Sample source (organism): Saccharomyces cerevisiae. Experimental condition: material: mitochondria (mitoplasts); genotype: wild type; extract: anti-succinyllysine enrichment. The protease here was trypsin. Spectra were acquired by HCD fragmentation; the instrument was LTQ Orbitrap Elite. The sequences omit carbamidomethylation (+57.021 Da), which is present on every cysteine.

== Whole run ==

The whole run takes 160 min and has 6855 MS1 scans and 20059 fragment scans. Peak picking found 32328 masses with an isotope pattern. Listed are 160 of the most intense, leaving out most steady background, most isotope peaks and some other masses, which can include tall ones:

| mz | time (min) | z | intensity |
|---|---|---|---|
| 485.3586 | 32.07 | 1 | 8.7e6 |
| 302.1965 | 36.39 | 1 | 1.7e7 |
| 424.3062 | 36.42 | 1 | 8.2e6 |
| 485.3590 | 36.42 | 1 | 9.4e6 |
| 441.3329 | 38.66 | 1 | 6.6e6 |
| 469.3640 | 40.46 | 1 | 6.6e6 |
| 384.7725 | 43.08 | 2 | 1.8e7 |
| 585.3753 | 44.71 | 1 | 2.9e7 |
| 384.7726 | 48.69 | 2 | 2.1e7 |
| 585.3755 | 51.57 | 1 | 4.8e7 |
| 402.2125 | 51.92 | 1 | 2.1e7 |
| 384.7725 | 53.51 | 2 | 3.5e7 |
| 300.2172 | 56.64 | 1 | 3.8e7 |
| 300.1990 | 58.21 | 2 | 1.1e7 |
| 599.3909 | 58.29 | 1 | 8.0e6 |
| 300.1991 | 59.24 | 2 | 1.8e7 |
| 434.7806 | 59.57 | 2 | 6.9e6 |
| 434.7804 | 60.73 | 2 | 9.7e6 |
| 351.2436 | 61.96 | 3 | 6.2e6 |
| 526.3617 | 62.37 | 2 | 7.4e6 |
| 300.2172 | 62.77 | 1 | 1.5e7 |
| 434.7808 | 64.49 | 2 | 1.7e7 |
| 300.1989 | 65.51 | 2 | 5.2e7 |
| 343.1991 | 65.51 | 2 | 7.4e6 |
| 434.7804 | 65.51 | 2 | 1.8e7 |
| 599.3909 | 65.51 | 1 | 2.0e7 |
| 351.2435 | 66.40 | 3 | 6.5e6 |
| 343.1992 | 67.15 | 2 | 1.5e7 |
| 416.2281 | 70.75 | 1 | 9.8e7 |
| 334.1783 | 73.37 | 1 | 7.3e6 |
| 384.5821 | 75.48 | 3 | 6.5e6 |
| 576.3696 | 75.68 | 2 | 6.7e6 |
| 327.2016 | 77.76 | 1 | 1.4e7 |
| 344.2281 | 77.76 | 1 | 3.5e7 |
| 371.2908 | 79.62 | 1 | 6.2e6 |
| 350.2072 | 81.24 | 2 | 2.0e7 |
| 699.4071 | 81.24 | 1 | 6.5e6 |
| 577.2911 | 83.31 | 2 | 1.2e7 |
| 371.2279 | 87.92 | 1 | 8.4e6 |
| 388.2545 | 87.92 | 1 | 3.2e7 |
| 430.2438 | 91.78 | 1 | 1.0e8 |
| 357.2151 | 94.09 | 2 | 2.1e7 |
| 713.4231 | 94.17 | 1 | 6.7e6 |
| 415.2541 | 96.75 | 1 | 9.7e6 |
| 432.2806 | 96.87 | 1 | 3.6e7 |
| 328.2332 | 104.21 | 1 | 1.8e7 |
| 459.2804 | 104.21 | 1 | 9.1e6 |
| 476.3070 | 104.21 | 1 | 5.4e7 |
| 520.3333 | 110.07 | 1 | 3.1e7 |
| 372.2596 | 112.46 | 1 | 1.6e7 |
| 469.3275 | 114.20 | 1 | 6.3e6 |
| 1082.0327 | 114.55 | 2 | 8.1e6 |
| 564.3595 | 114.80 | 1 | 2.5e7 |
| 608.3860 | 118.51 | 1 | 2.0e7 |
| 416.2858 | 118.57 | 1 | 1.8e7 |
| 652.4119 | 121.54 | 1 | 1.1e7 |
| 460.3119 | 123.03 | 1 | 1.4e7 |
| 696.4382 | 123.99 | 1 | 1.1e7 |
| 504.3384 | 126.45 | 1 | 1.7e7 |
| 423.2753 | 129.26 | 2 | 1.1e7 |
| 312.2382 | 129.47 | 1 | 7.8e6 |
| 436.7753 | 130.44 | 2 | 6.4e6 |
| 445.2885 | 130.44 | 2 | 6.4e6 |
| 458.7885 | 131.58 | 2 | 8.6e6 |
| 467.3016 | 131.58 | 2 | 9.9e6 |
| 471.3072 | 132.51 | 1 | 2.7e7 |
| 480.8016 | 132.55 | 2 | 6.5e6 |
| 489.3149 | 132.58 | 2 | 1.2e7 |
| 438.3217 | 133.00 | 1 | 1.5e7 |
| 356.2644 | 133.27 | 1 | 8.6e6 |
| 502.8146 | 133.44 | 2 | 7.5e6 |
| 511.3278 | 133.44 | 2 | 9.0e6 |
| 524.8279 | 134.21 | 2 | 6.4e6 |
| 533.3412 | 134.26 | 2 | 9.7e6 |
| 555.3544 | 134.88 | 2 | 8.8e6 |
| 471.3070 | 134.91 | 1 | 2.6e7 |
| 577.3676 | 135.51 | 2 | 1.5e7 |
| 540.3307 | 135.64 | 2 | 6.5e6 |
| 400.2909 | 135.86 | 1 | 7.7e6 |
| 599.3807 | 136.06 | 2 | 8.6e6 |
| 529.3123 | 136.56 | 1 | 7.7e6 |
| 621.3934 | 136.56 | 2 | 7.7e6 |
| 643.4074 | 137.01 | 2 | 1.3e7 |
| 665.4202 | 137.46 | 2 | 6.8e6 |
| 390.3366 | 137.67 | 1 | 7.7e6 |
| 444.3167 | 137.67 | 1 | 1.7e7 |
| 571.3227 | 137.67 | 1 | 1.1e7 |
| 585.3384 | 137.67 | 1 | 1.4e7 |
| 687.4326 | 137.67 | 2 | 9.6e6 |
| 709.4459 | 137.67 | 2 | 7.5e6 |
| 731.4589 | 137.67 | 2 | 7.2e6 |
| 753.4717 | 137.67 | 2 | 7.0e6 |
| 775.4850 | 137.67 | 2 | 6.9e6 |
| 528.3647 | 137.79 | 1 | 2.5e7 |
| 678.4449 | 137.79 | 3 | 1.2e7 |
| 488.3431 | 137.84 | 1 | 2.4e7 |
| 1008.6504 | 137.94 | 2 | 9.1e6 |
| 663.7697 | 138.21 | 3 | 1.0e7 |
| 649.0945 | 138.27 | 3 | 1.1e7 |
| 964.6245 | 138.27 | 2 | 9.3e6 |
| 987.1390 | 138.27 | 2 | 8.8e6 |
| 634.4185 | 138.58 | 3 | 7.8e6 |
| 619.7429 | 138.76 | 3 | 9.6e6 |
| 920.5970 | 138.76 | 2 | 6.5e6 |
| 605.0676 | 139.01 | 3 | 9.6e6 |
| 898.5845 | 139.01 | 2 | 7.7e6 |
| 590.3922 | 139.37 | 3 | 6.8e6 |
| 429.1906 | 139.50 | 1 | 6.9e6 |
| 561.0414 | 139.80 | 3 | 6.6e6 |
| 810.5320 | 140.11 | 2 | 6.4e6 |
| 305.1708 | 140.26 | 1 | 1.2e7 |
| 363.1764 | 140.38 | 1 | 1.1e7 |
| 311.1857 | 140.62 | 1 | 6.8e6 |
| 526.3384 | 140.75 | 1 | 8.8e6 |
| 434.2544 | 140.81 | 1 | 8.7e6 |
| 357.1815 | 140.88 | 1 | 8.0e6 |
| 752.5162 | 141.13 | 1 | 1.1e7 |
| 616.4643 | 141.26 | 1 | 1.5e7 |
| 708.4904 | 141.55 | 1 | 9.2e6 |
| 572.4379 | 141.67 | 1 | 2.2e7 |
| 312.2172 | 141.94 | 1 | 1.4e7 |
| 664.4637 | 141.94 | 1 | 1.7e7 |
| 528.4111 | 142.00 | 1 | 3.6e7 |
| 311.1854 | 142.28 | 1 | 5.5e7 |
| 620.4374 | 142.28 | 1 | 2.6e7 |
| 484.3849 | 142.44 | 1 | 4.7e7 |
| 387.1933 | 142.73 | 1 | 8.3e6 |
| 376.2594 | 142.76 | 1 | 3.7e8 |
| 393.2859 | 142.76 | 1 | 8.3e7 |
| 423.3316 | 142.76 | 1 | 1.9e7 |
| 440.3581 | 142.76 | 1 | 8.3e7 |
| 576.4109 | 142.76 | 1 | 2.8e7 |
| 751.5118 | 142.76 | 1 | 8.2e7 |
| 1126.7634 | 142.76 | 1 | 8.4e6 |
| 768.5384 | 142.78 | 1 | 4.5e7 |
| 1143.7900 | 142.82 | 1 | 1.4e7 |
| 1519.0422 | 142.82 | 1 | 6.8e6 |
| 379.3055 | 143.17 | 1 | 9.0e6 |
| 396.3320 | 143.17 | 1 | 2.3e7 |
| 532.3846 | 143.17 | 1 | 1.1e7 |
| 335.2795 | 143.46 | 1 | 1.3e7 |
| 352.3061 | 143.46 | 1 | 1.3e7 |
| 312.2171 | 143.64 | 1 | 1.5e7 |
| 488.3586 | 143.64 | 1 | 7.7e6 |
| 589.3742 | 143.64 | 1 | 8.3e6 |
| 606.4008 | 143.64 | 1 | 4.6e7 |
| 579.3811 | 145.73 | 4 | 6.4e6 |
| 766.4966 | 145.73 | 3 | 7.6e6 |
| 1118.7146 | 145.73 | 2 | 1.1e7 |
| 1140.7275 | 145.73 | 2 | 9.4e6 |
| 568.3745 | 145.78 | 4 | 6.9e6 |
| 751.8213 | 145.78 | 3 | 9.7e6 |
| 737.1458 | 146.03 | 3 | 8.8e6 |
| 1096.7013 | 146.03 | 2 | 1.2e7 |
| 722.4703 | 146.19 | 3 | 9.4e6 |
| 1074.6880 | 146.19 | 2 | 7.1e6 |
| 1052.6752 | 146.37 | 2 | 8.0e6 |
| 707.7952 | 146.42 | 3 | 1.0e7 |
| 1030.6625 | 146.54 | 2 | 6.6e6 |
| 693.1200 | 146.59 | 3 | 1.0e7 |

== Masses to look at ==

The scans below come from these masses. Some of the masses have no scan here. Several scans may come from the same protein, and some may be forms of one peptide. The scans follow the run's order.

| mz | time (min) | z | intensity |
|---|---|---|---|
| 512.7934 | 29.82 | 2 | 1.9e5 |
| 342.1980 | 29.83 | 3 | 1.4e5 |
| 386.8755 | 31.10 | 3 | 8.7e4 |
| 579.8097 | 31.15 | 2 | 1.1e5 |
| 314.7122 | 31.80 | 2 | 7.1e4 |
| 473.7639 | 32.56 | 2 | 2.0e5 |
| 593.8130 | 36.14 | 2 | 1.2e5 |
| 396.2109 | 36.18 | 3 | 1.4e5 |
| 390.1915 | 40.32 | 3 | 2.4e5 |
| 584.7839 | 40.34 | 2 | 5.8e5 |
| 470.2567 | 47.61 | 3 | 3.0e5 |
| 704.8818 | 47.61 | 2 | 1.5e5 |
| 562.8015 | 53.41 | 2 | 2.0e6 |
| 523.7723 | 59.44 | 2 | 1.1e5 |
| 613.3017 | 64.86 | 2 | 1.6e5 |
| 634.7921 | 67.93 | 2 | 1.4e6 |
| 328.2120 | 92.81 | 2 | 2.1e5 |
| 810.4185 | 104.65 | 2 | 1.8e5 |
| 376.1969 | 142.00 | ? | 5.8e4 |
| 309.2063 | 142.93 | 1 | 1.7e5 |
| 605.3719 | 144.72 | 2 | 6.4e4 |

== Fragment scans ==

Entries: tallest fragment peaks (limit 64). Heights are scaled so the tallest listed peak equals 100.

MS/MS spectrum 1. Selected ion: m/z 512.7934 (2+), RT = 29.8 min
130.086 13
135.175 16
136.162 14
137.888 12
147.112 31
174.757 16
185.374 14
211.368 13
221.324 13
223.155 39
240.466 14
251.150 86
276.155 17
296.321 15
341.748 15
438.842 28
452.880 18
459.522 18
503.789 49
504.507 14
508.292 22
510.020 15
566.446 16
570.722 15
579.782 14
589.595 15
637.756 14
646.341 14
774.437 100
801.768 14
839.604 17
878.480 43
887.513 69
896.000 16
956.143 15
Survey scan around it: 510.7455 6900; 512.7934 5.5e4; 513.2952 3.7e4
Labelled peaks: 147.112 is y1, 276.155 is y2, 646.341 is y5, 774.437 is y6, 887.513 is y7, 251.150 is b2, 508.292 is b4, 878.480 is b7, 130.086 is y1-NH3, 223.155 is a2, 503.789 is prec-H2O^2
Top hit: HLKEQLEK
Certainty: confident, 98%
Close rivals: none
Source protein: F(1)-ATPase inhibitor IF(1), mitochondrial (INH1, P01097)

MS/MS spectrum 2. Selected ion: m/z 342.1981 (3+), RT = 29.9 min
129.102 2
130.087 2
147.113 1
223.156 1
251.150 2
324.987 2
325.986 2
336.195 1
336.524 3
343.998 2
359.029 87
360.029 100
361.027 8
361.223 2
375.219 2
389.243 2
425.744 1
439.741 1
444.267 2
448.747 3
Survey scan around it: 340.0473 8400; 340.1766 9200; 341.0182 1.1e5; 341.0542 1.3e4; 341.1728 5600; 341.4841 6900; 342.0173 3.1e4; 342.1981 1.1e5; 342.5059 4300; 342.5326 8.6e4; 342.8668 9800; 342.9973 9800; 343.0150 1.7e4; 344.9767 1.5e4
Labelled peaks: 147.113 is y1, 389.243 is y3, 444.267 is y7^2, 251.150 is b2, 375.219 is b6^2, 439.741 is b7^2, 129.102 is y1-H2O, 130.087 is y1-NH3, 223.156 is a2, 336.195 is prec-H2O^3, 336.524 is prec-NH3^3
Top hit: HLKEQLEK
Certainty: probable, 90%
Close rivals: none
Source protein: F(1)-ATPase inhibitor IF(1), mitochondrial (INH1, P01097)

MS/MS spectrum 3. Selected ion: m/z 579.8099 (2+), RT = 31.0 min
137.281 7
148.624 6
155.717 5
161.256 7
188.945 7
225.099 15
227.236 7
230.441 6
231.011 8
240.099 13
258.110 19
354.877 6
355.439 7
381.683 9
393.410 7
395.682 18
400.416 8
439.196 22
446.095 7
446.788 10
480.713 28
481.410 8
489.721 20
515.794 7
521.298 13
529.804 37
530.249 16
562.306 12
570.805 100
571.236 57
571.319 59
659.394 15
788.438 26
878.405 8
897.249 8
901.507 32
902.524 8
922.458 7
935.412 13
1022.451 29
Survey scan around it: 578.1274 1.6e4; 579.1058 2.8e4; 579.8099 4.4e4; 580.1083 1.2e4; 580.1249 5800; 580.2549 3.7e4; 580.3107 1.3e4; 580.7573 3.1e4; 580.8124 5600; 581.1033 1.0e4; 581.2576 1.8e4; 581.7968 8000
Labelled peaks: 659.394 is y4, 788.438 is y5, 901.507 is y6, 258.110 is b2, 240.099 is b2-H2O, 570.805 is prec-H2O^2
Top hit: EQLEK[Succinyl]QRK
Certainty: possible, 55%
Close rivals: EQLEKQRK[Succinyl] - unlikely, 30%
The peaks do not settle the modification site.
Source protein: F(1)-ATPase inhibitor IF(1), mitochondrial (INH1, P01097)

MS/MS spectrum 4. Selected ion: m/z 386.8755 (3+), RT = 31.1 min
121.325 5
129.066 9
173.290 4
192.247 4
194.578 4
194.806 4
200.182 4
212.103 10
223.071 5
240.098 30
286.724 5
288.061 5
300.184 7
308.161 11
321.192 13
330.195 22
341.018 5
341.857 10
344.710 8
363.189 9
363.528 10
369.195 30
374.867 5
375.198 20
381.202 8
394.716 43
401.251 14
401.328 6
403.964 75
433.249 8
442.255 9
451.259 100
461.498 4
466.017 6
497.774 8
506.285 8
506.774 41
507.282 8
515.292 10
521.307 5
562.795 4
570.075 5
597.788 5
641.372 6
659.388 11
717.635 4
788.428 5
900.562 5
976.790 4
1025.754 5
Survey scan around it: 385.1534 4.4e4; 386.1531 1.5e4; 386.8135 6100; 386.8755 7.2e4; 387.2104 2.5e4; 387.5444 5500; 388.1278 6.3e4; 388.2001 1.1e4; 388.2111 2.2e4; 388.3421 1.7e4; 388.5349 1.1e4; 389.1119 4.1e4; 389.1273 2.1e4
Labelled peaks: 659.388 is y4, 330.195 is y4^2, 788.428 is y5, 394.716 is y5^2, 451.259 is y6^2, 515.292 is y7^2, 641.372 is y4-H2O, 442.255 is y6-H2O^2, 506.285 is y7-H2O^2, 506.774 is y7-NH3^2, 240.098 is b2-H2O, 381.202 is prec-NH3^3
Top hit: EQLEK[Succinyl]QRK
Certainty: likely, 75%
Close rivals: EQLEKQRK[Succinyl] - unlikely, 25%
The peaks do not settle the modification site.
Source protein: F(1)-ATPase inhibitor IF(1), mitochondrial (INH1, P01097)

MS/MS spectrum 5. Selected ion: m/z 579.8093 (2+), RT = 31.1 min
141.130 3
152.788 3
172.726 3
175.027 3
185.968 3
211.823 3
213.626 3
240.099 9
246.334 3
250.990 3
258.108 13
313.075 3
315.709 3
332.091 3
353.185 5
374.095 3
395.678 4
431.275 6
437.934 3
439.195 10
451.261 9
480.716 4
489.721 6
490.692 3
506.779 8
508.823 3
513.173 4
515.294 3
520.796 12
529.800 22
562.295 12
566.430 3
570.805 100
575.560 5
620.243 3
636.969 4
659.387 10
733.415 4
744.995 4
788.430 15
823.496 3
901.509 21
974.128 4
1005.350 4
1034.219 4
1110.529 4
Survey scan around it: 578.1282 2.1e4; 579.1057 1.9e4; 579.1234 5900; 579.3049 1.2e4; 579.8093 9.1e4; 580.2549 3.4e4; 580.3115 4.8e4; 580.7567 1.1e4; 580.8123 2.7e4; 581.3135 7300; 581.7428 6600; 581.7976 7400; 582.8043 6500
Labelled peaks: 431.275 is y3, 659.387 is y4, 788.430 is y5, 901.509 is y6, 451.261 is y6^2, 515.294 is y7^2, 258.108 is b2, 506.779 is y7-NH3^2, 240.099 is b2-H2O, 353.185 is b3-H2O, 570.805 is prec-H2O^2
Top hit: EQLEK[Succinyl]QRK
Certainty: probable, 90%
Close rivals: EQLEKQRK[Succinyl] - unlikely, 5%
The peaks do not settle the modification site.
Source protein: F(1)-ATPase inhibitor IF(1), mitochondrial (INH1, P01097)

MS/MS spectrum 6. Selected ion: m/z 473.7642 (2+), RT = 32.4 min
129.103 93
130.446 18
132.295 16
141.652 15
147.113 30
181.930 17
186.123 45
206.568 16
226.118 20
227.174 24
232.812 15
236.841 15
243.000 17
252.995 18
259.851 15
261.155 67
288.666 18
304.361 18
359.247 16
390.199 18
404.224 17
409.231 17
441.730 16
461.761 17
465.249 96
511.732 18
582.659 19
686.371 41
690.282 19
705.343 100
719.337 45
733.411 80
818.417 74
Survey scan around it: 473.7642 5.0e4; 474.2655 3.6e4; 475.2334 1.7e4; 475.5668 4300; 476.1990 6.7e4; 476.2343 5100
Labelled peaks: 147.113 is y1, 261.155 is y2, 390.199 is y3, 705.343 is y6, 818.417 is y7, 686.371 is b6, 129.103 is y1-H2O, 465.249 is prec-NH3^2
Top hit: KIDSLENK
Certainty: probable, 85%
Close rivals: none
Source protein: F(1)-ATPase inhibitor IF(1), mitochondrial (INH1, P01097)

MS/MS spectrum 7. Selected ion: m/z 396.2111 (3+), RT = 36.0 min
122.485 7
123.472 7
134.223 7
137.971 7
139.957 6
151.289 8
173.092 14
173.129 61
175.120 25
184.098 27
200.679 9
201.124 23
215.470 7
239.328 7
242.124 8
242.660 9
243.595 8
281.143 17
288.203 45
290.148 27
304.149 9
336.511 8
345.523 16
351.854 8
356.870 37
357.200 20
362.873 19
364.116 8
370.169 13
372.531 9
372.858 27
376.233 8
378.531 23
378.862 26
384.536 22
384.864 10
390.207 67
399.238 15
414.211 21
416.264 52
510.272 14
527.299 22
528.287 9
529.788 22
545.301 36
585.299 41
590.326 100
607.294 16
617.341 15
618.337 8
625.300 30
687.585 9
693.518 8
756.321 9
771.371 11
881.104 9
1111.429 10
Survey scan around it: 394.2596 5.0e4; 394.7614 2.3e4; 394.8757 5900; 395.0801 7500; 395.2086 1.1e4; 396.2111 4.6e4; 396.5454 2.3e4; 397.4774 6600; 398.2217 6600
Labelled peaks: 175.120 is y1, 288.203 is y2, 416.264 is y3, 545.301 is y4, 529.788 is y7^2, 414.211 is b3, 771.371 is b5, 399.238 is y3-NH3, 527.299 is y4-H2O, 528.287 is y4-NH3, 625.300 is b4-NH3, 390.207 is prec-H2O^3
Top hit: QREK[Succinyl]EQLR
Certainty: confident, 99%
Close rivals: none
Source protein: F(1)-ATPase inhibitor IF(1), mitochondrial (INH1, P01097)

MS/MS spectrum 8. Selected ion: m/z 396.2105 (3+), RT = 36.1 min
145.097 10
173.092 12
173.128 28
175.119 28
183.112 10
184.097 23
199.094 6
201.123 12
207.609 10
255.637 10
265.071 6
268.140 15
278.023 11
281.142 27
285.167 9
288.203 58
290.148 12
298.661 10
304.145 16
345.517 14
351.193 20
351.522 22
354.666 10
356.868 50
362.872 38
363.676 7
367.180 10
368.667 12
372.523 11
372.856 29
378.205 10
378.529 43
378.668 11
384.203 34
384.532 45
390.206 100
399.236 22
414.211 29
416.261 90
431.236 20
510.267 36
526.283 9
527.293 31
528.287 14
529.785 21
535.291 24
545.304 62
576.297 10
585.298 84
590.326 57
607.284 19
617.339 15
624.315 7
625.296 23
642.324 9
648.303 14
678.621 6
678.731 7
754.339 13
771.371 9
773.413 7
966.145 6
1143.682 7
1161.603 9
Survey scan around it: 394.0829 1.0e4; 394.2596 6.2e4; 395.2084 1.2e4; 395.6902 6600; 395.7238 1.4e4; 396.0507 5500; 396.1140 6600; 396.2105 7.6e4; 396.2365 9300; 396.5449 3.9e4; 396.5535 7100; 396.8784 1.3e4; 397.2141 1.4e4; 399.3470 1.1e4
Same precursor as scan 7 and at about the same time. Shared peaks include that scan's b3, b5, y1, y2, y3, y4 and y7^2.
Labelled peaks: 175.119 is y1, 288.203 is y2, 416.261 is y3, 545.304 is y4, 773.413 is y5, 529.785 is y7^2, 285.167 is b2, 414.211 is b3, 207.609 is b3^2, 642.324 is b4, 771.371 is b5, 399.236 is y3-NH3, 527.293 is y4-H2O, 528.287 is y4-NH3, 378.205 is y5-H2O^2, 268.140 is b2-NH3, 199.094 is b3-NH3^2, 624.315 is b4-H2O, 625.296 is b4-NH3, 754.339 is b5-NH3, 390.206 is prec-H2O^3
Top hit: QREK[Succinyl]EQLR
Certainty: confident, 99%
Close rivals: none
Source protein: F(1)-ATPase inhibitor IF(1), mitochondrial (INH1, P01097)

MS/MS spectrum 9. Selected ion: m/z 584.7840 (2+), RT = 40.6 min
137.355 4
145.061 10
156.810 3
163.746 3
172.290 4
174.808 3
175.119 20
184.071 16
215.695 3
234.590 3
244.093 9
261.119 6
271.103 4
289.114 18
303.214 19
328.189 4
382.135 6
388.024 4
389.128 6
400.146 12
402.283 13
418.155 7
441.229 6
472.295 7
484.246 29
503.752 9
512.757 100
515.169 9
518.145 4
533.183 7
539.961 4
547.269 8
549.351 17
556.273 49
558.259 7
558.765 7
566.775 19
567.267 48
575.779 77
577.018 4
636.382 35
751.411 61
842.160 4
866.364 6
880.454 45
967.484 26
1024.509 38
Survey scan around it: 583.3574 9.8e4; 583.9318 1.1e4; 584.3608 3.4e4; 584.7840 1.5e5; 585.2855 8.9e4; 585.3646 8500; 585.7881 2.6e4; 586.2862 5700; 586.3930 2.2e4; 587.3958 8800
Labelled peaks: 175.119 is y1, 303.214 is y2, 402.283 is y3, 549.351 is y4, 636.382 is y5, 751.411 is y6, 880.454 is y7, 967.484 is y8, 484.246 is y8^2, 1024.509 is y9, 512.757 is y9^2, 556.273 is y10^2, 145.061 is b2, 289.114 is b4, 418.155 is b5, 533.183 is b6, 503.752 is y9-H2O^2, 547.269 is y10-H2O^2, 184.071 is b3-H2O, 271.103 is b4-H2O, 400.146 is b5-H2O, 515.169 is b6-H2O, 261.119 is a4, 575.779 is prec-H2O^2, 389.128 is int(GSED)
Top hit: GSGSEDSFVKR
Certainty: confident, 99%
Close rivals: none
Source protein: F(1)-ATPase inhibitor IF(1), mitochondrial (INH1, P01097)

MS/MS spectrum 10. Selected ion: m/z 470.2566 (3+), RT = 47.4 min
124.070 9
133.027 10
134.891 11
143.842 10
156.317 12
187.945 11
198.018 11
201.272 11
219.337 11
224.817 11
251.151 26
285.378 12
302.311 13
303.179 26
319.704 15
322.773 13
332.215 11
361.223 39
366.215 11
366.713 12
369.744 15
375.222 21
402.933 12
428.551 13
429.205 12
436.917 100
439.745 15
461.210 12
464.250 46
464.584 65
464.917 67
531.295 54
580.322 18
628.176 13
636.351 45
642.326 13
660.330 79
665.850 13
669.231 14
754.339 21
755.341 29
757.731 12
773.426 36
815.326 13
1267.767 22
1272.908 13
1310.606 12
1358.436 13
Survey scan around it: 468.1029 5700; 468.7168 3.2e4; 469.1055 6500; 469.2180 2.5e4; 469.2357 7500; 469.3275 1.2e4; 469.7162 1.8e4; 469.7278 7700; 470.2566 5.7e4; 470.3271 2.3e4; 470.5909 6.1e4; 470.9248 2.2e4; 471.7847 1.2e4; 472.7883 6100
Against scan 2, the neutral mass is about 384.18 Da heavier. Shared peaks include that scan's b2, b6^2 and b7^2. Shifted by that mass: that scan's y1 to 531.295 (y3 here), y3 to 773.426 (y5 here).
Labelled peaks: 303.179 is y2, 531.295 is y3, 660.330 is y4, 773.426 is y5, 251.151 is b2, 636.351 is b5, 375.222 is b6^2, 439.745 is b7^2, 642.326 is y4-H2O, 366.215 is b6-H2O^2, 366.713 is b6-NH3^2, 464.250 is prec-H2O^3, 464.584 is prec-NH3^3, 464.917 is prec-NH3^3 M+1
Top hit: HLKEQLEK[Succinyl]QR
Certainty: confident, 99%
Close rivals: none
Source protein: F(1)-ATPase inhibitor IF(1), mitochondrial (INH1, P01097)

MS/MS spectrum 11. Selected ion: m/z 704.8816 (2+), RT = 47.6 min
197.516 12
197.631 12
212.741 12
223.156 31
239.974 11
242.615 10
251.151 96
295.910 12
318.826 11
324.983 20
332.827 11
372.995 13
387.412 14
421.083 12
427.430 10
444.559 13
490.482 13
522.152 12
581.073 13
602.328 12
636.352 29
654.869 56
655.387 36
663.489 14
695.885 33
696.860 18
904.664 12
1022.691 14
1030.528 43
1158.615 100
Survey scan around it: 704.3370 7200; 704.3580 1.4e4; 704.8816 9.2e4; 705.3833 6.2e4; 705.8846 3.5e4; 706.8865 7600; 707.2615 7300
Compared with scan 1, the neutral mass is about 384.18 Da heavier. The peaks in common include that scan's b2. Shifted by that mass: scan 1's y5 to 1030.528 (y7 here), y6 to 1158.615 (y8 here).
Labelled peaks: 1030.528 is y7, 1158.615 is y8, 251.151 is b2, 636.352 is b5, 223.156 is a2, 695.885 is prec-H2O^2
Top hit: HLKEQLEK[Succinyl]QR
Certainty: probable, 90%
Close rivals: none
Source protein: F(1)-ATPase inhibitor IF(1), mitochondrial (INH1, P01097)

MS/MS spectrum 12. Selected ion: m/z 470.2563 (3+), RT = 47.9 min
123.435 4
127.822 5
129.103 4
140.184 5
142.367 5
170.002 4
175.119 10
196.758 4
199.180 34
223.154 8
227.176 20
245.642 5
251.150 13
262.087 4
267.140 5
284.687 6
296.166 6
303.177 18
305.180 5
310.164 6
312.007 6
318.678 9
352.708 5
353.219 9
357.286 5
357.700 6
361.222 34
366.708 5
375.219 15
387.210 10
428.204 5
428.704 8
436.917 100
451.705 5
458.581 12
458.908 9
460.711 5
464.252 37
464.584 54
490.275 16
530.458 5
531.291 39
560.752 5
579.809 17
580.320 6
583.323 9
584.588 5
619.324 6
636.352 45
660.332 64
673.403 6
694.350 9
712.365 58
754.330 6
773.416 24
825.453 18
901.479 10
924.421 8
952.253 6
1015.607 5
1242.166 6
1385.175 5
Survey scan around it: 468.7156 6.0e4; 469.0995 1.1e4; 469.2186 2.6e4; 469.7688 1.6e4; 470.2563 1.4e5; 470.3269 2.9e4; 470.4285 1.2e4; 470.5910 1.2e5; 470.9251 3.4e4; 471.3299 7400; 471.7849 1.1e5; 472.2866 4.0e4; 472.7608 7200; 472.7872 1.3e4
The same precursor as scan 10 and at about the same time. The peaks in common include that scan's b2, b5, b6^2, y2, y3, y4 and y5.
Labelled peaks: 175.119 is y1, 303.177 is y2, 531.291 is y3, 660.332 is y4, 773.416 is y5, 387.210 is y5^2, 901.479 is y6, 579.809 is y8^2, 251.150 is b2, 636.352 is b5, 318.678 is b5^2, 375.219 is b6^2, 490.275 is b4-H2O, 245.642 is b4-H2O^2, 619.324 is b5-NH3, 310.164 is b5-NH3^2, 366.708 is b6-NH3^2, 223.154 is a2, 464.252 is prec-H2O^3, 464.584 is prec-NH3^3
Top hit: HLKEQLEK[Succinyl]QR
Certainty: confident, 99%
Close rivals: none
Source protein: F(1)-ATPase inhibitor IF(1), mitochondrial (INH1, P01097)

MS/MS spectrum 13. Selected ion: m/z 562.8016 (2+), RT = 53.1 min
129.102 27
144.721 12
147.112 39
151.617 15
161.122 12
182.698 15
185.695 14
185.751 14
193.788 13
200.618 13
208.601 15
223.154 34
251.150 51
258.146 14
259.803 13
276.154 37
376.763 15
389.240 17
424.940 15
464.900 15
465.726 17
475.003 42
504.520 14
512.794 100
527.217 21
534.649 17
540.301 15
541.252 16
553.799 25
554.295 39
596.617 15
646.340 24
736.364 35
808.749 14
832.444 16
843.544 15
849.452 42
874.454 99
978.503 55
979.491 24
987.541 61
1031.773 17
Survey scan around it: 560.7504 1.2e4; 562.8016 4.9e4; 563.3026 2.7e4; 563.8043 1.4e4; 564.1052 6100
Compared with scan 2, the neutral mass is about 100.02 Da heavier. Shared peaks include that scan's b2, y1 and y3.
Labelled peaks: 147.112 is y1, 276.154 is y2, 389.240 is y3, 646.340 is y5, 874.454 is y6, 987.541 is y7, 251.150 is b2, 736.364 is b5, 849.452 is b6, 978.503 is b7, 129.102 is y1-H2O, 258.146 is y2-H2O, 223.154 is a2, 553.799 is prec-H2O^2, 554.295 is prec-NH3^2
Top hit: HLK[Succinyl]EQLEK
Certainty: confident, 99%
Close rivals: none
Source protein: F(1)-ATPase inhibitor IF(1), mitochondrial (INH1, P01097)

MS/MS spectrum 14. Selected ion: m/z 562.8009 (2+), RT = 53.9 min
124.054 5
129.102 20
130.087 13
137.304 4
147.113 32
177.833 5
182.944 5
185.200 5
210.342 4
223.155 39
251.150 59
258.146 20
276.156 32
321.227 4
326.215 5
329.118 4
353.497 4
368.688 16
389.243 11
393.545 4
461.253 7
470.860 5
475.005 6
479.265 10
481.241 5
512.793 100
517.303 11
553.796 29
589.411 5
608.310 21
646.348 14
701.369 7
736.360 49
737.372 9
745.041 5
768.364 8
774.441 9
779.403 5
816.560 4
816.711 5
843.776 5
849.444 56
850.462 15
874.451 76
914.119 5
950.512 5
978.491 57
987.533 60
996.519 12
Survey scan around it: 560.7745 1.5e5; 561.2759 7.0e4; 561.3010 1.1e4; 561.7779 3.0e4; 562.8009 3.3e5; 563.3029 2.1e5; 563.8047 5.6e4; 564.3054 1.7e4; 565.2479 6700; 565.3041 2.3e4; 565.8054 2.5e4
The same precursor as scan 13. Recurring here: that scan's b6, b7, y1, y2, y3, y5, y6 and y7.
Labelled peaks: 147.113 is y1, 276.156 is y2, 389.243 is y3, 517.303 is y4, 646.348 is y5, 874.451 is y6, 987.533 is y7, 251.150 is b2, 479.265 is b3, 608.310 is b4, 736.360 is b5, 368.688 is b5^2, 849.444 is b6, 978.491 is b7, 129.102 is y1-H2O, 130.087 is y1-NH3, 258.146 is y2-H2O, 461.253 is b3-H2O, 481.241 is b7-NH3^2, 223.155 is a2, 553.796 is prec-H2O^2
Top hit: HLK[Succinyl]EQLEK
Certainty: confident, 99%
Close rivals: none
Source protein: F(1)-ATPase inhibitor IF(1), mitochondrial (INH1, P01097)

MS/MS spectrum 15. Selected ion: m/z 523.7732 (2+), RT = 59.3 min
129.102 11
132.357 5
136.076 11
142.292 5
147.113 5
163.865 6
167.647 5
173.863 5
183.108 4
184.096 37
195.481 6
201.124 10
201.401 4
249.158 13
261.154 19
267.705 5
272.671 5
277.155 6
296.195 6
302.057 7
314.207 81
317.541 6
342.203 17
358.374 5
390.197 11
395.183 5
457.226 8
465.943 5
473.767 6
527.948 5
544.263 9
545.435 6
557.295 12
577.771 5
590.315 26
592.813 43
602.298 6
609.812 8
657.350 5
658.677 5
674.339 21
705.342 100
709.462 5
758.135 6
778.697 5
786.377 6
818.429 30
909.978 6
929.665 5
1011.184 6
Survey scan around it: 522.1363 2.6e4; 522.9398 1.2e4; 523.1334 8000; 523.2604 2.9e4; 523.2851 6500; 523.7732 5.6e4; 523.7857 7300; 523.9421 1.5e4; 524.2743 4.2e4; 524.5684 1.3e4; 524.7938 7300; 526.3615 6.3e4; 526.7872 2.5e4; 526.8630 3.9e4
Against scan 6, this peptide measures about 100.02 Da heavier. The peaks in common include scan 6's y1, y2, y3, y6 and y7. Shifted by that mass: scan 6's b6 to 786.377.
Labelled peaks: 147.113 is y1, 261.154 is y2, 390.197 is y3, 590.315 is y5, 705.342 is y6, 818.429 is y7, 342.203 is b2, 457.226 is b3, 544.263 is b4, 657.350 is b5, 786.377 is b6, 129.102 is y1-H2O, 201.124 is a1, 314.207 is a2
Top hit: K[Succinyl]IDSLENK
Certainty: confident, 99%
Close rivals: none
Source protein: F(1)-ATPase inhibitor IF(1), mitochondrial (INH1, P01097)

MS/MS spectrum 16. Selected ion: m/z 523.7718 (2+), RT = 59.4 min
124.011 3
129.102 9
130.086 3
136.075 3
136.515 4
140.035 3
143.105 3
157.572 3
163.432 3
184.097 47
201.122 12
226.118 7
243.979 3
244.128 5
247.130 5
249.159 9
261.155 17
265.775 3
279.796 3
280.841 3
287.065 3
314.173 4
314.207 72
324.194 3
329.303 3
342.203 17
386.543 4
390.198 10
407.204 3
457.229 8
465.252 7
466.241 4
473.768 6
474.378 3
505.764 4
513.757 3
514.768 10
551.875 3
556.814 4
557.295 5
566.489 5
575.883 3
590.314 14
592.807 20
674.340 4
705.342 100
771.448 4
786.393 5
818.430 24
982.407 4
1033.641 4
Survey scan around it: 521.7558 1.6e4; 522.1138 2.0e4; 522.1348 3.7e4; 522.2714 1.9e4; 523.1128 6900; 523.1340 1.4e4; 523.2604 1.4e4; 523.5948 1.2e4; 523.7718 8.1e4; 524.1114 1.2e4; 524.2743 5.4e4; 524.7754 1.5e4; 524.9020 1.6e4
The same precursor as scan 15 and at about the same time. Shared peaks include that scan's b2, b3, b6, y2, y3, y5, y6 and y7.
Labelled peaks: 261.155 is y2, 390.198 is y3, 590.314 is y5, 705.342 is y6, 818.430 is y7, 342.203 is b2, 457.229 is b3, 786.393 is b6, 129.102 is y1-H2O, 130.086 is y1-NH3, 244.128 is y2-NH3, 324.194 is b2-H2O, 201.122 is a1, 314.207 is a2, 514.768 is prec-H2O^2
Top hit: K[Succinyl]IDSLENK
Certainty: confident, 99%
Close rivals: none
Source protein: F(1)-ATPase inhibitor IF(1), mitochondrial (INH1, P01097)

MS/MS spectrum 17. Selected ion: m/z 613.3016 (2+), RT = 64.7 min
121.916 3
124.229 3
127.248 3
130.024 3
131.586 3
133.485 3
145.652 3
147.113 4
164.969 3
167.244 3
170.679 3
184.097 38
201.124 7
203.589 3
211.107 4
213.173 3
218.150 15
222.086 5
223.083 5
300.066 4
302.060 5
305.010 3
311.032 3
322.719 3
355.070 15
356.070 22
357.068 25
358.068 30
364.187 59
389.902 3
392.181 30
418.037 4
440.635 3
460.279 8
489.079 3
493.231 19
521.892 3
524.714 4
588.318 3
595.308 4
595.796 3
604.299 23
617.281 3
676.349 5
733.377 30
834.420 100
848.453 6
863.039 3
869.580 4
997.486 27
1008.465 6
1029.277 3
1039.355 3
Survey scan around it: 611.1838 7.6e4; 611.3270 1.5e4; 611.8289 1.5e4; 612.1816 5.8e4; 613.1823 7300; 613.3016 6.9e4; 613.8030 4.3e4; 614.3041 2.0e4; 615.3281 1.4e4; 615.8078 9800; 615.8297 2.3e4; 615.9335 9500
Labelled peaks: 147.113 is y1, 218.150 is y2, 460.279 is y4, 676.349 is y6, 733.377 is y7, 834.420 is y8, 997.486 is y9, 392.181 is b2, 493.231 is b3, 1008.465 is b8, 201.124 is a1, 364.187 is a2, 604.299 is prec-H2O^2
Top hit: K[Succinyl]YTGSELEAK
Certainty: confident, 99%
Close rivals: none
Source protein: Uncharacterized mitochondrial outer membrane protein YPR098C (YPR098C, Q06089)

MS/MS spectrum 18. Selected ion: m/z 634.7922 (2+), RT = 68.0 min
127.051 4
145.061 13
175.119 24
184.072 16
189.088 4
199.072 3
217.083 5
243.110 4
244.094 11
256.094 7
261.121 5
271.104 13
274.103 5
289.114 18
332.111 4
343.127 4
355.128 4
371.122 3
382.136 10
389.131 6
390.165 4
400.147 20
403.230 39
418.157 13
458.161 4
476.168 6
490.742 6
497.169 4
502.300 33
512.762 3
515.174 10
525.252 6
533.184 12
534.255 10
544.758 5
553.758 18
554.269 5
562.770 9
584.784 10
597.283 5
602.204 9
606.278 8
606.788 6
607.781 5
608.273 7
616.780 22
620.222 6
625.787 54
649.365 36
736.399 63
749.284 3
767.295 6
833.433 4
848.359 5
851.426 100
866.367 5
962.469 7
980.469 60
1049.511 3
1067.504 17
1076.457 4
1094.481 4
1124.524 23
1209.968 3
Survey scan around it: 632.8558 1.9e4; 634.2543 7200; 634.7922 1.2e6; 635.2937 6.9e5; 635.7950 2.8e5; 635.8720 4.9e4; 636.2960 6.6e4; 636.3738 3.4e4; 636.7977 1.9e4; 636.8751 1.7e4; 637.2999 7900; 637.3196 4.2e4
Against scan 9, this peptide measures about 100.02 Da heavier. The peaks in common include that scan's b2, b4, b5, b6 and y1. Shifted by that mass: that scan's y2 to 403.230, y3 to 502.300, y4 to 649.365, y5 to 736.399, y6 to 851.426.
Labelled peaks: 175.119 is y1, 403.230 is y2, 502.300 is y3, 649.365 is y4, 736.399 is y5, 851.426 is y6, 980.469 is y7, 490.742 is y7^2, 1067.504 is y8, 534.255 is y8^2, 1124.524 is y9, 562.770 is y9^2, 606.278 is y10^2, 145.061 is b2, 289.114 is b4, 418.157 is b5, 533.184 is b6, 620.222 is b7, 962.469 is y7-H2O, 525.252 is y8-H2O^2, 553.758 is y9-H2O^2, 597.283 is y10-H2O^2, 127.051 is b2-H2O, 184.072 is b3-H2O, 271.104 is b4-H2O, 400.147 is b5-H2O, 515.174 is b6-H2O, 602.204 is b7-H2O, 1076.457 is b10-H2O, 261.121 is a4, 390.165 is a5, 625.787 is prec-H2O^2, 189.088 is int(SE-CO), 199.072 is int(SE-H2O), 217.083 is int(SE), 256.094 is int(GSE-H2O), 274.103 is int(GSE), 332.111 is int(SED), 389.131 is int(GSED)
Top hit: GSGSEDSFVK[Succinyl]R
Certainty: confident, 99%
Close rivals: none
Source protein: F(1)-ATPase inhibitor IF(1), mitochondrial (INH1, P01097)

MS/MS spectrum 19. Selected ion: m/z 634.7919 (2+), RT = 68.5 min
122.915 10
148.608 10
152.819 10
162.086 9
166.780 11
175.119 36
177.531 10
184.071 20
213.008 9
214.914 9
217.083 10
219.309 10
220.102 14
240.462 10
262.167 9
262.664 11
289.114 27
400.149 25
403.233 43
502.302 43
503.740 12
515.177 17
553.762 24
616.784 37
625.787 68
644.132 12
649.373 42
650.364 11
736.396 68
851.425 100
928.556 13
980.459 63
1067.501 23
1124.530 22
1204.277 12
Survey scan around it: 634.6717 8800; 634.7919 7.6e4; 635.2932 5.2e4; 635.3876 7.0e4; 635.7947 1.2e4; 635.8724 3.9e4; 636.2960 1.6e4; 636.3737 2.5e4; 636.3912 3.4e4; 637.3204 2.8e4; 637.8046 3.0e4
Same precursor as scan 18 and at about the same time. Recurring here: scan 18's y2, y3, y4, y5, y6, y7, y8 and y9.
Labelled peaks: 175.119 is y1, 403.233 is y2, 502.302 is y3, 649.373 is y4, 736.396 is y5, 851.425 is y6, 980.459 is y7, 1067.501 is y8, 1124.530 is y9, 289.114 is b4, 553.762 is y9-H2O^2, 184.071 is b3-H2O, 400.149 is b5-H2O, 515.177 is b6-H2O, 625.787 is prec-H2O^2, 217.083 is int(SE)
Top hit: GSGSEDSFVK[Succinyl]R
Certainty: confident, 99%
Close rivals: none
Source protein: F(1)-ATPase inhibitor IF(1), mitochondrial (INH1, P01097)

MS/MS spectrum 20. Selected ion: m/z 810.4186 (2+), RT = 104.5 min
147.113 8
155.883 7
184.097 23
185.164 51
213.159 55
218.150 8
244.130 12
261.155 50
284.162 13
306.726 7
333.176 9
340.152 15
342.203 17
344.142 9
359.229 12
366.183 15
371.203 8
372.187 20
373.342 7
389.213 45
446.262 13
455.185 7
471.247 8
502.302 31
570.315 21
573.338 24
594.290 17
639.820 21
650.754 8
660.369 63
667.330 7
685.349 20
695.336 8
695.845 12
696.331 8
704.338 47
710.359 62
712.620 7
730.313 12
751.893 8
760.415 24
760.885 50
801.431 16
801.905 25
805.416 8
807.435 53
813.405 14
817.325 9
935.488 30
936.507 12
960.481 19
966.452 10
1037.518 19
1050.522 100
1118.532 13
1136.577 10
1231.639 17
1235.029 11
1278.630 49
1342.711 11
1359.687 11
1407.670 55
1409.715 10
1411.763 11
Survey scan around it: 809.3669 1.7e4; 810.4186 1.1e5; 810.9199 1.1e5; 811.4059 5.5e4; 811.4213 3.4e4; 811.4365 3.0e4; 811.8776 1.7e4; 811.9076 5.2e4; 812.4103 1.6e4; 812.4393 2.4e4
Labelled peaks: 147.113 is y1, 261.155 is y2, 389.213 is y3, 502.302 is y4, 573.338 is y5, 660.369 is y6, 807.435 is y7, 935.488 is y8, 1050.522 is y9, 1278.630 is y10, 639.820 is y10^2, 1407.670 is y11, 704.338 is y11^2, 760.885 is y12^2, 213.159 is b2, 342.203 is b3, 570.315 is b4, 685.349 is b5, 813.405 is b6, 960.481 is b7, 1118.532 is b9, 1231.639 is b10, 1359.687 is b11, 244.130 is y2-NH3, 371.203 is y3-H2O, 372.187 is y3-NH3, 695.336 is y11-H2O^2, 751.893 is y12-H2O^2, 667.330 is b5-H2O, 185.164 is a2, 801.905 is prec-NH3^2, 471.247 is int(LEK[Succinyl])
Top hit: VLEK[Succinyl]DQFSALQNK
Certainty: confident, 99%
Close rivals: none
Source protein: Uncharacterized mitochondrial outer membrane protein YPR098C (YPR098C, Q06089)

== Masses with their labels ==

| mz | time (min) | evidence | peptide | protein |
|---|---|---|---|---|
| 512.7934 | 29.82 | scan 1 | HLKEQLEK | INH1 |
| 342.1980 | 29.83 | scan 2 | HLKEQLEK | INH1 |
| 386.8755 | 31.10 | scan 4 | EQLEK[Succinyl]QRK (site uncertain) | INH1 |
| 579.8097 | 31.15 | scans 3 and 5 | EQLEK[Succinyl]QRK (site uncertain) | INH1 |
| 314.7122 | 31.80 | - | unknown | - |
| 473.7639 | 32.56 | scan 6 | KIDSLENK | INH1 |
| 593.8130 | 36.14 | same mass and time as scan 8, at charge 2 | QREK[Succinyl]EQLR | INH1 |
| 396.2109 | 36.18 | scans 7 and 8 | QREK[Succinyl]EQLR | INH1 |
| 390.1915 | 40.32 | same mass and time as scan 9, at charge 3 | GSGSEDSFVKR | INH1 |
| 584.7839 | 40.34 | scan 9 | GSGSEDSFVKR | INH1 |
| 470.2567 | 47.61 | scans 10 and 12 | HLKEQLEK[Succinyl]QR | INH1 |
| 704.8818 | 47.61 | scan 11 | HLKEQLEK[Succinyl]QR | INH1 |
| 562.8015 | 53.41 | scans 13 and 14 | HLK[Succinyl]EQLEK | INH1 |
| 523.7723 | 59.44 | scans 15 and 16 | K[Succinyl]IDSLENK | INH1 |
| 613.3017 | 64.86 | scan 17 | K[Succinyl]YTGSELEAK | YPR098C |
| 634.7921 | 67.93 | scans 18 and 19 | GSGSEDSFVK[Succinyl]R | INH1 |
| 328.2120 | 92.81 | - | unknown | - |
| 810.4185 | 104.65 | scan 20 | VLEK[Succinyl]DQFSALQNK | YPR098C |
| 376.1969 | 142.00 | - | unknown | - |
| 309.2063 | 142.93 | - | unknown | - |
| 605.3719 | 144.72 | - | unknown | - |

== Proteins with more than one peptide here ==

- Scans 1, 2, 3, 4, 5, 6, 7, 8, 9, 10, 11, 12, 13, 14, 15, 16, 18 and 19: 6 peptides of F(1)-ATPase inhibitor IF(1), mitochondrial (INH1, P01097). These scans cover residues 32-42 and 53-79 of its 85 residues.
- Scans 17 and 20: 2 peptides of Uncharacterized mitochondrial outer membrane protein YPR098C (YPR098C, Q06089). These scans cover residues 34-46 and 109-118 of its 161 residues.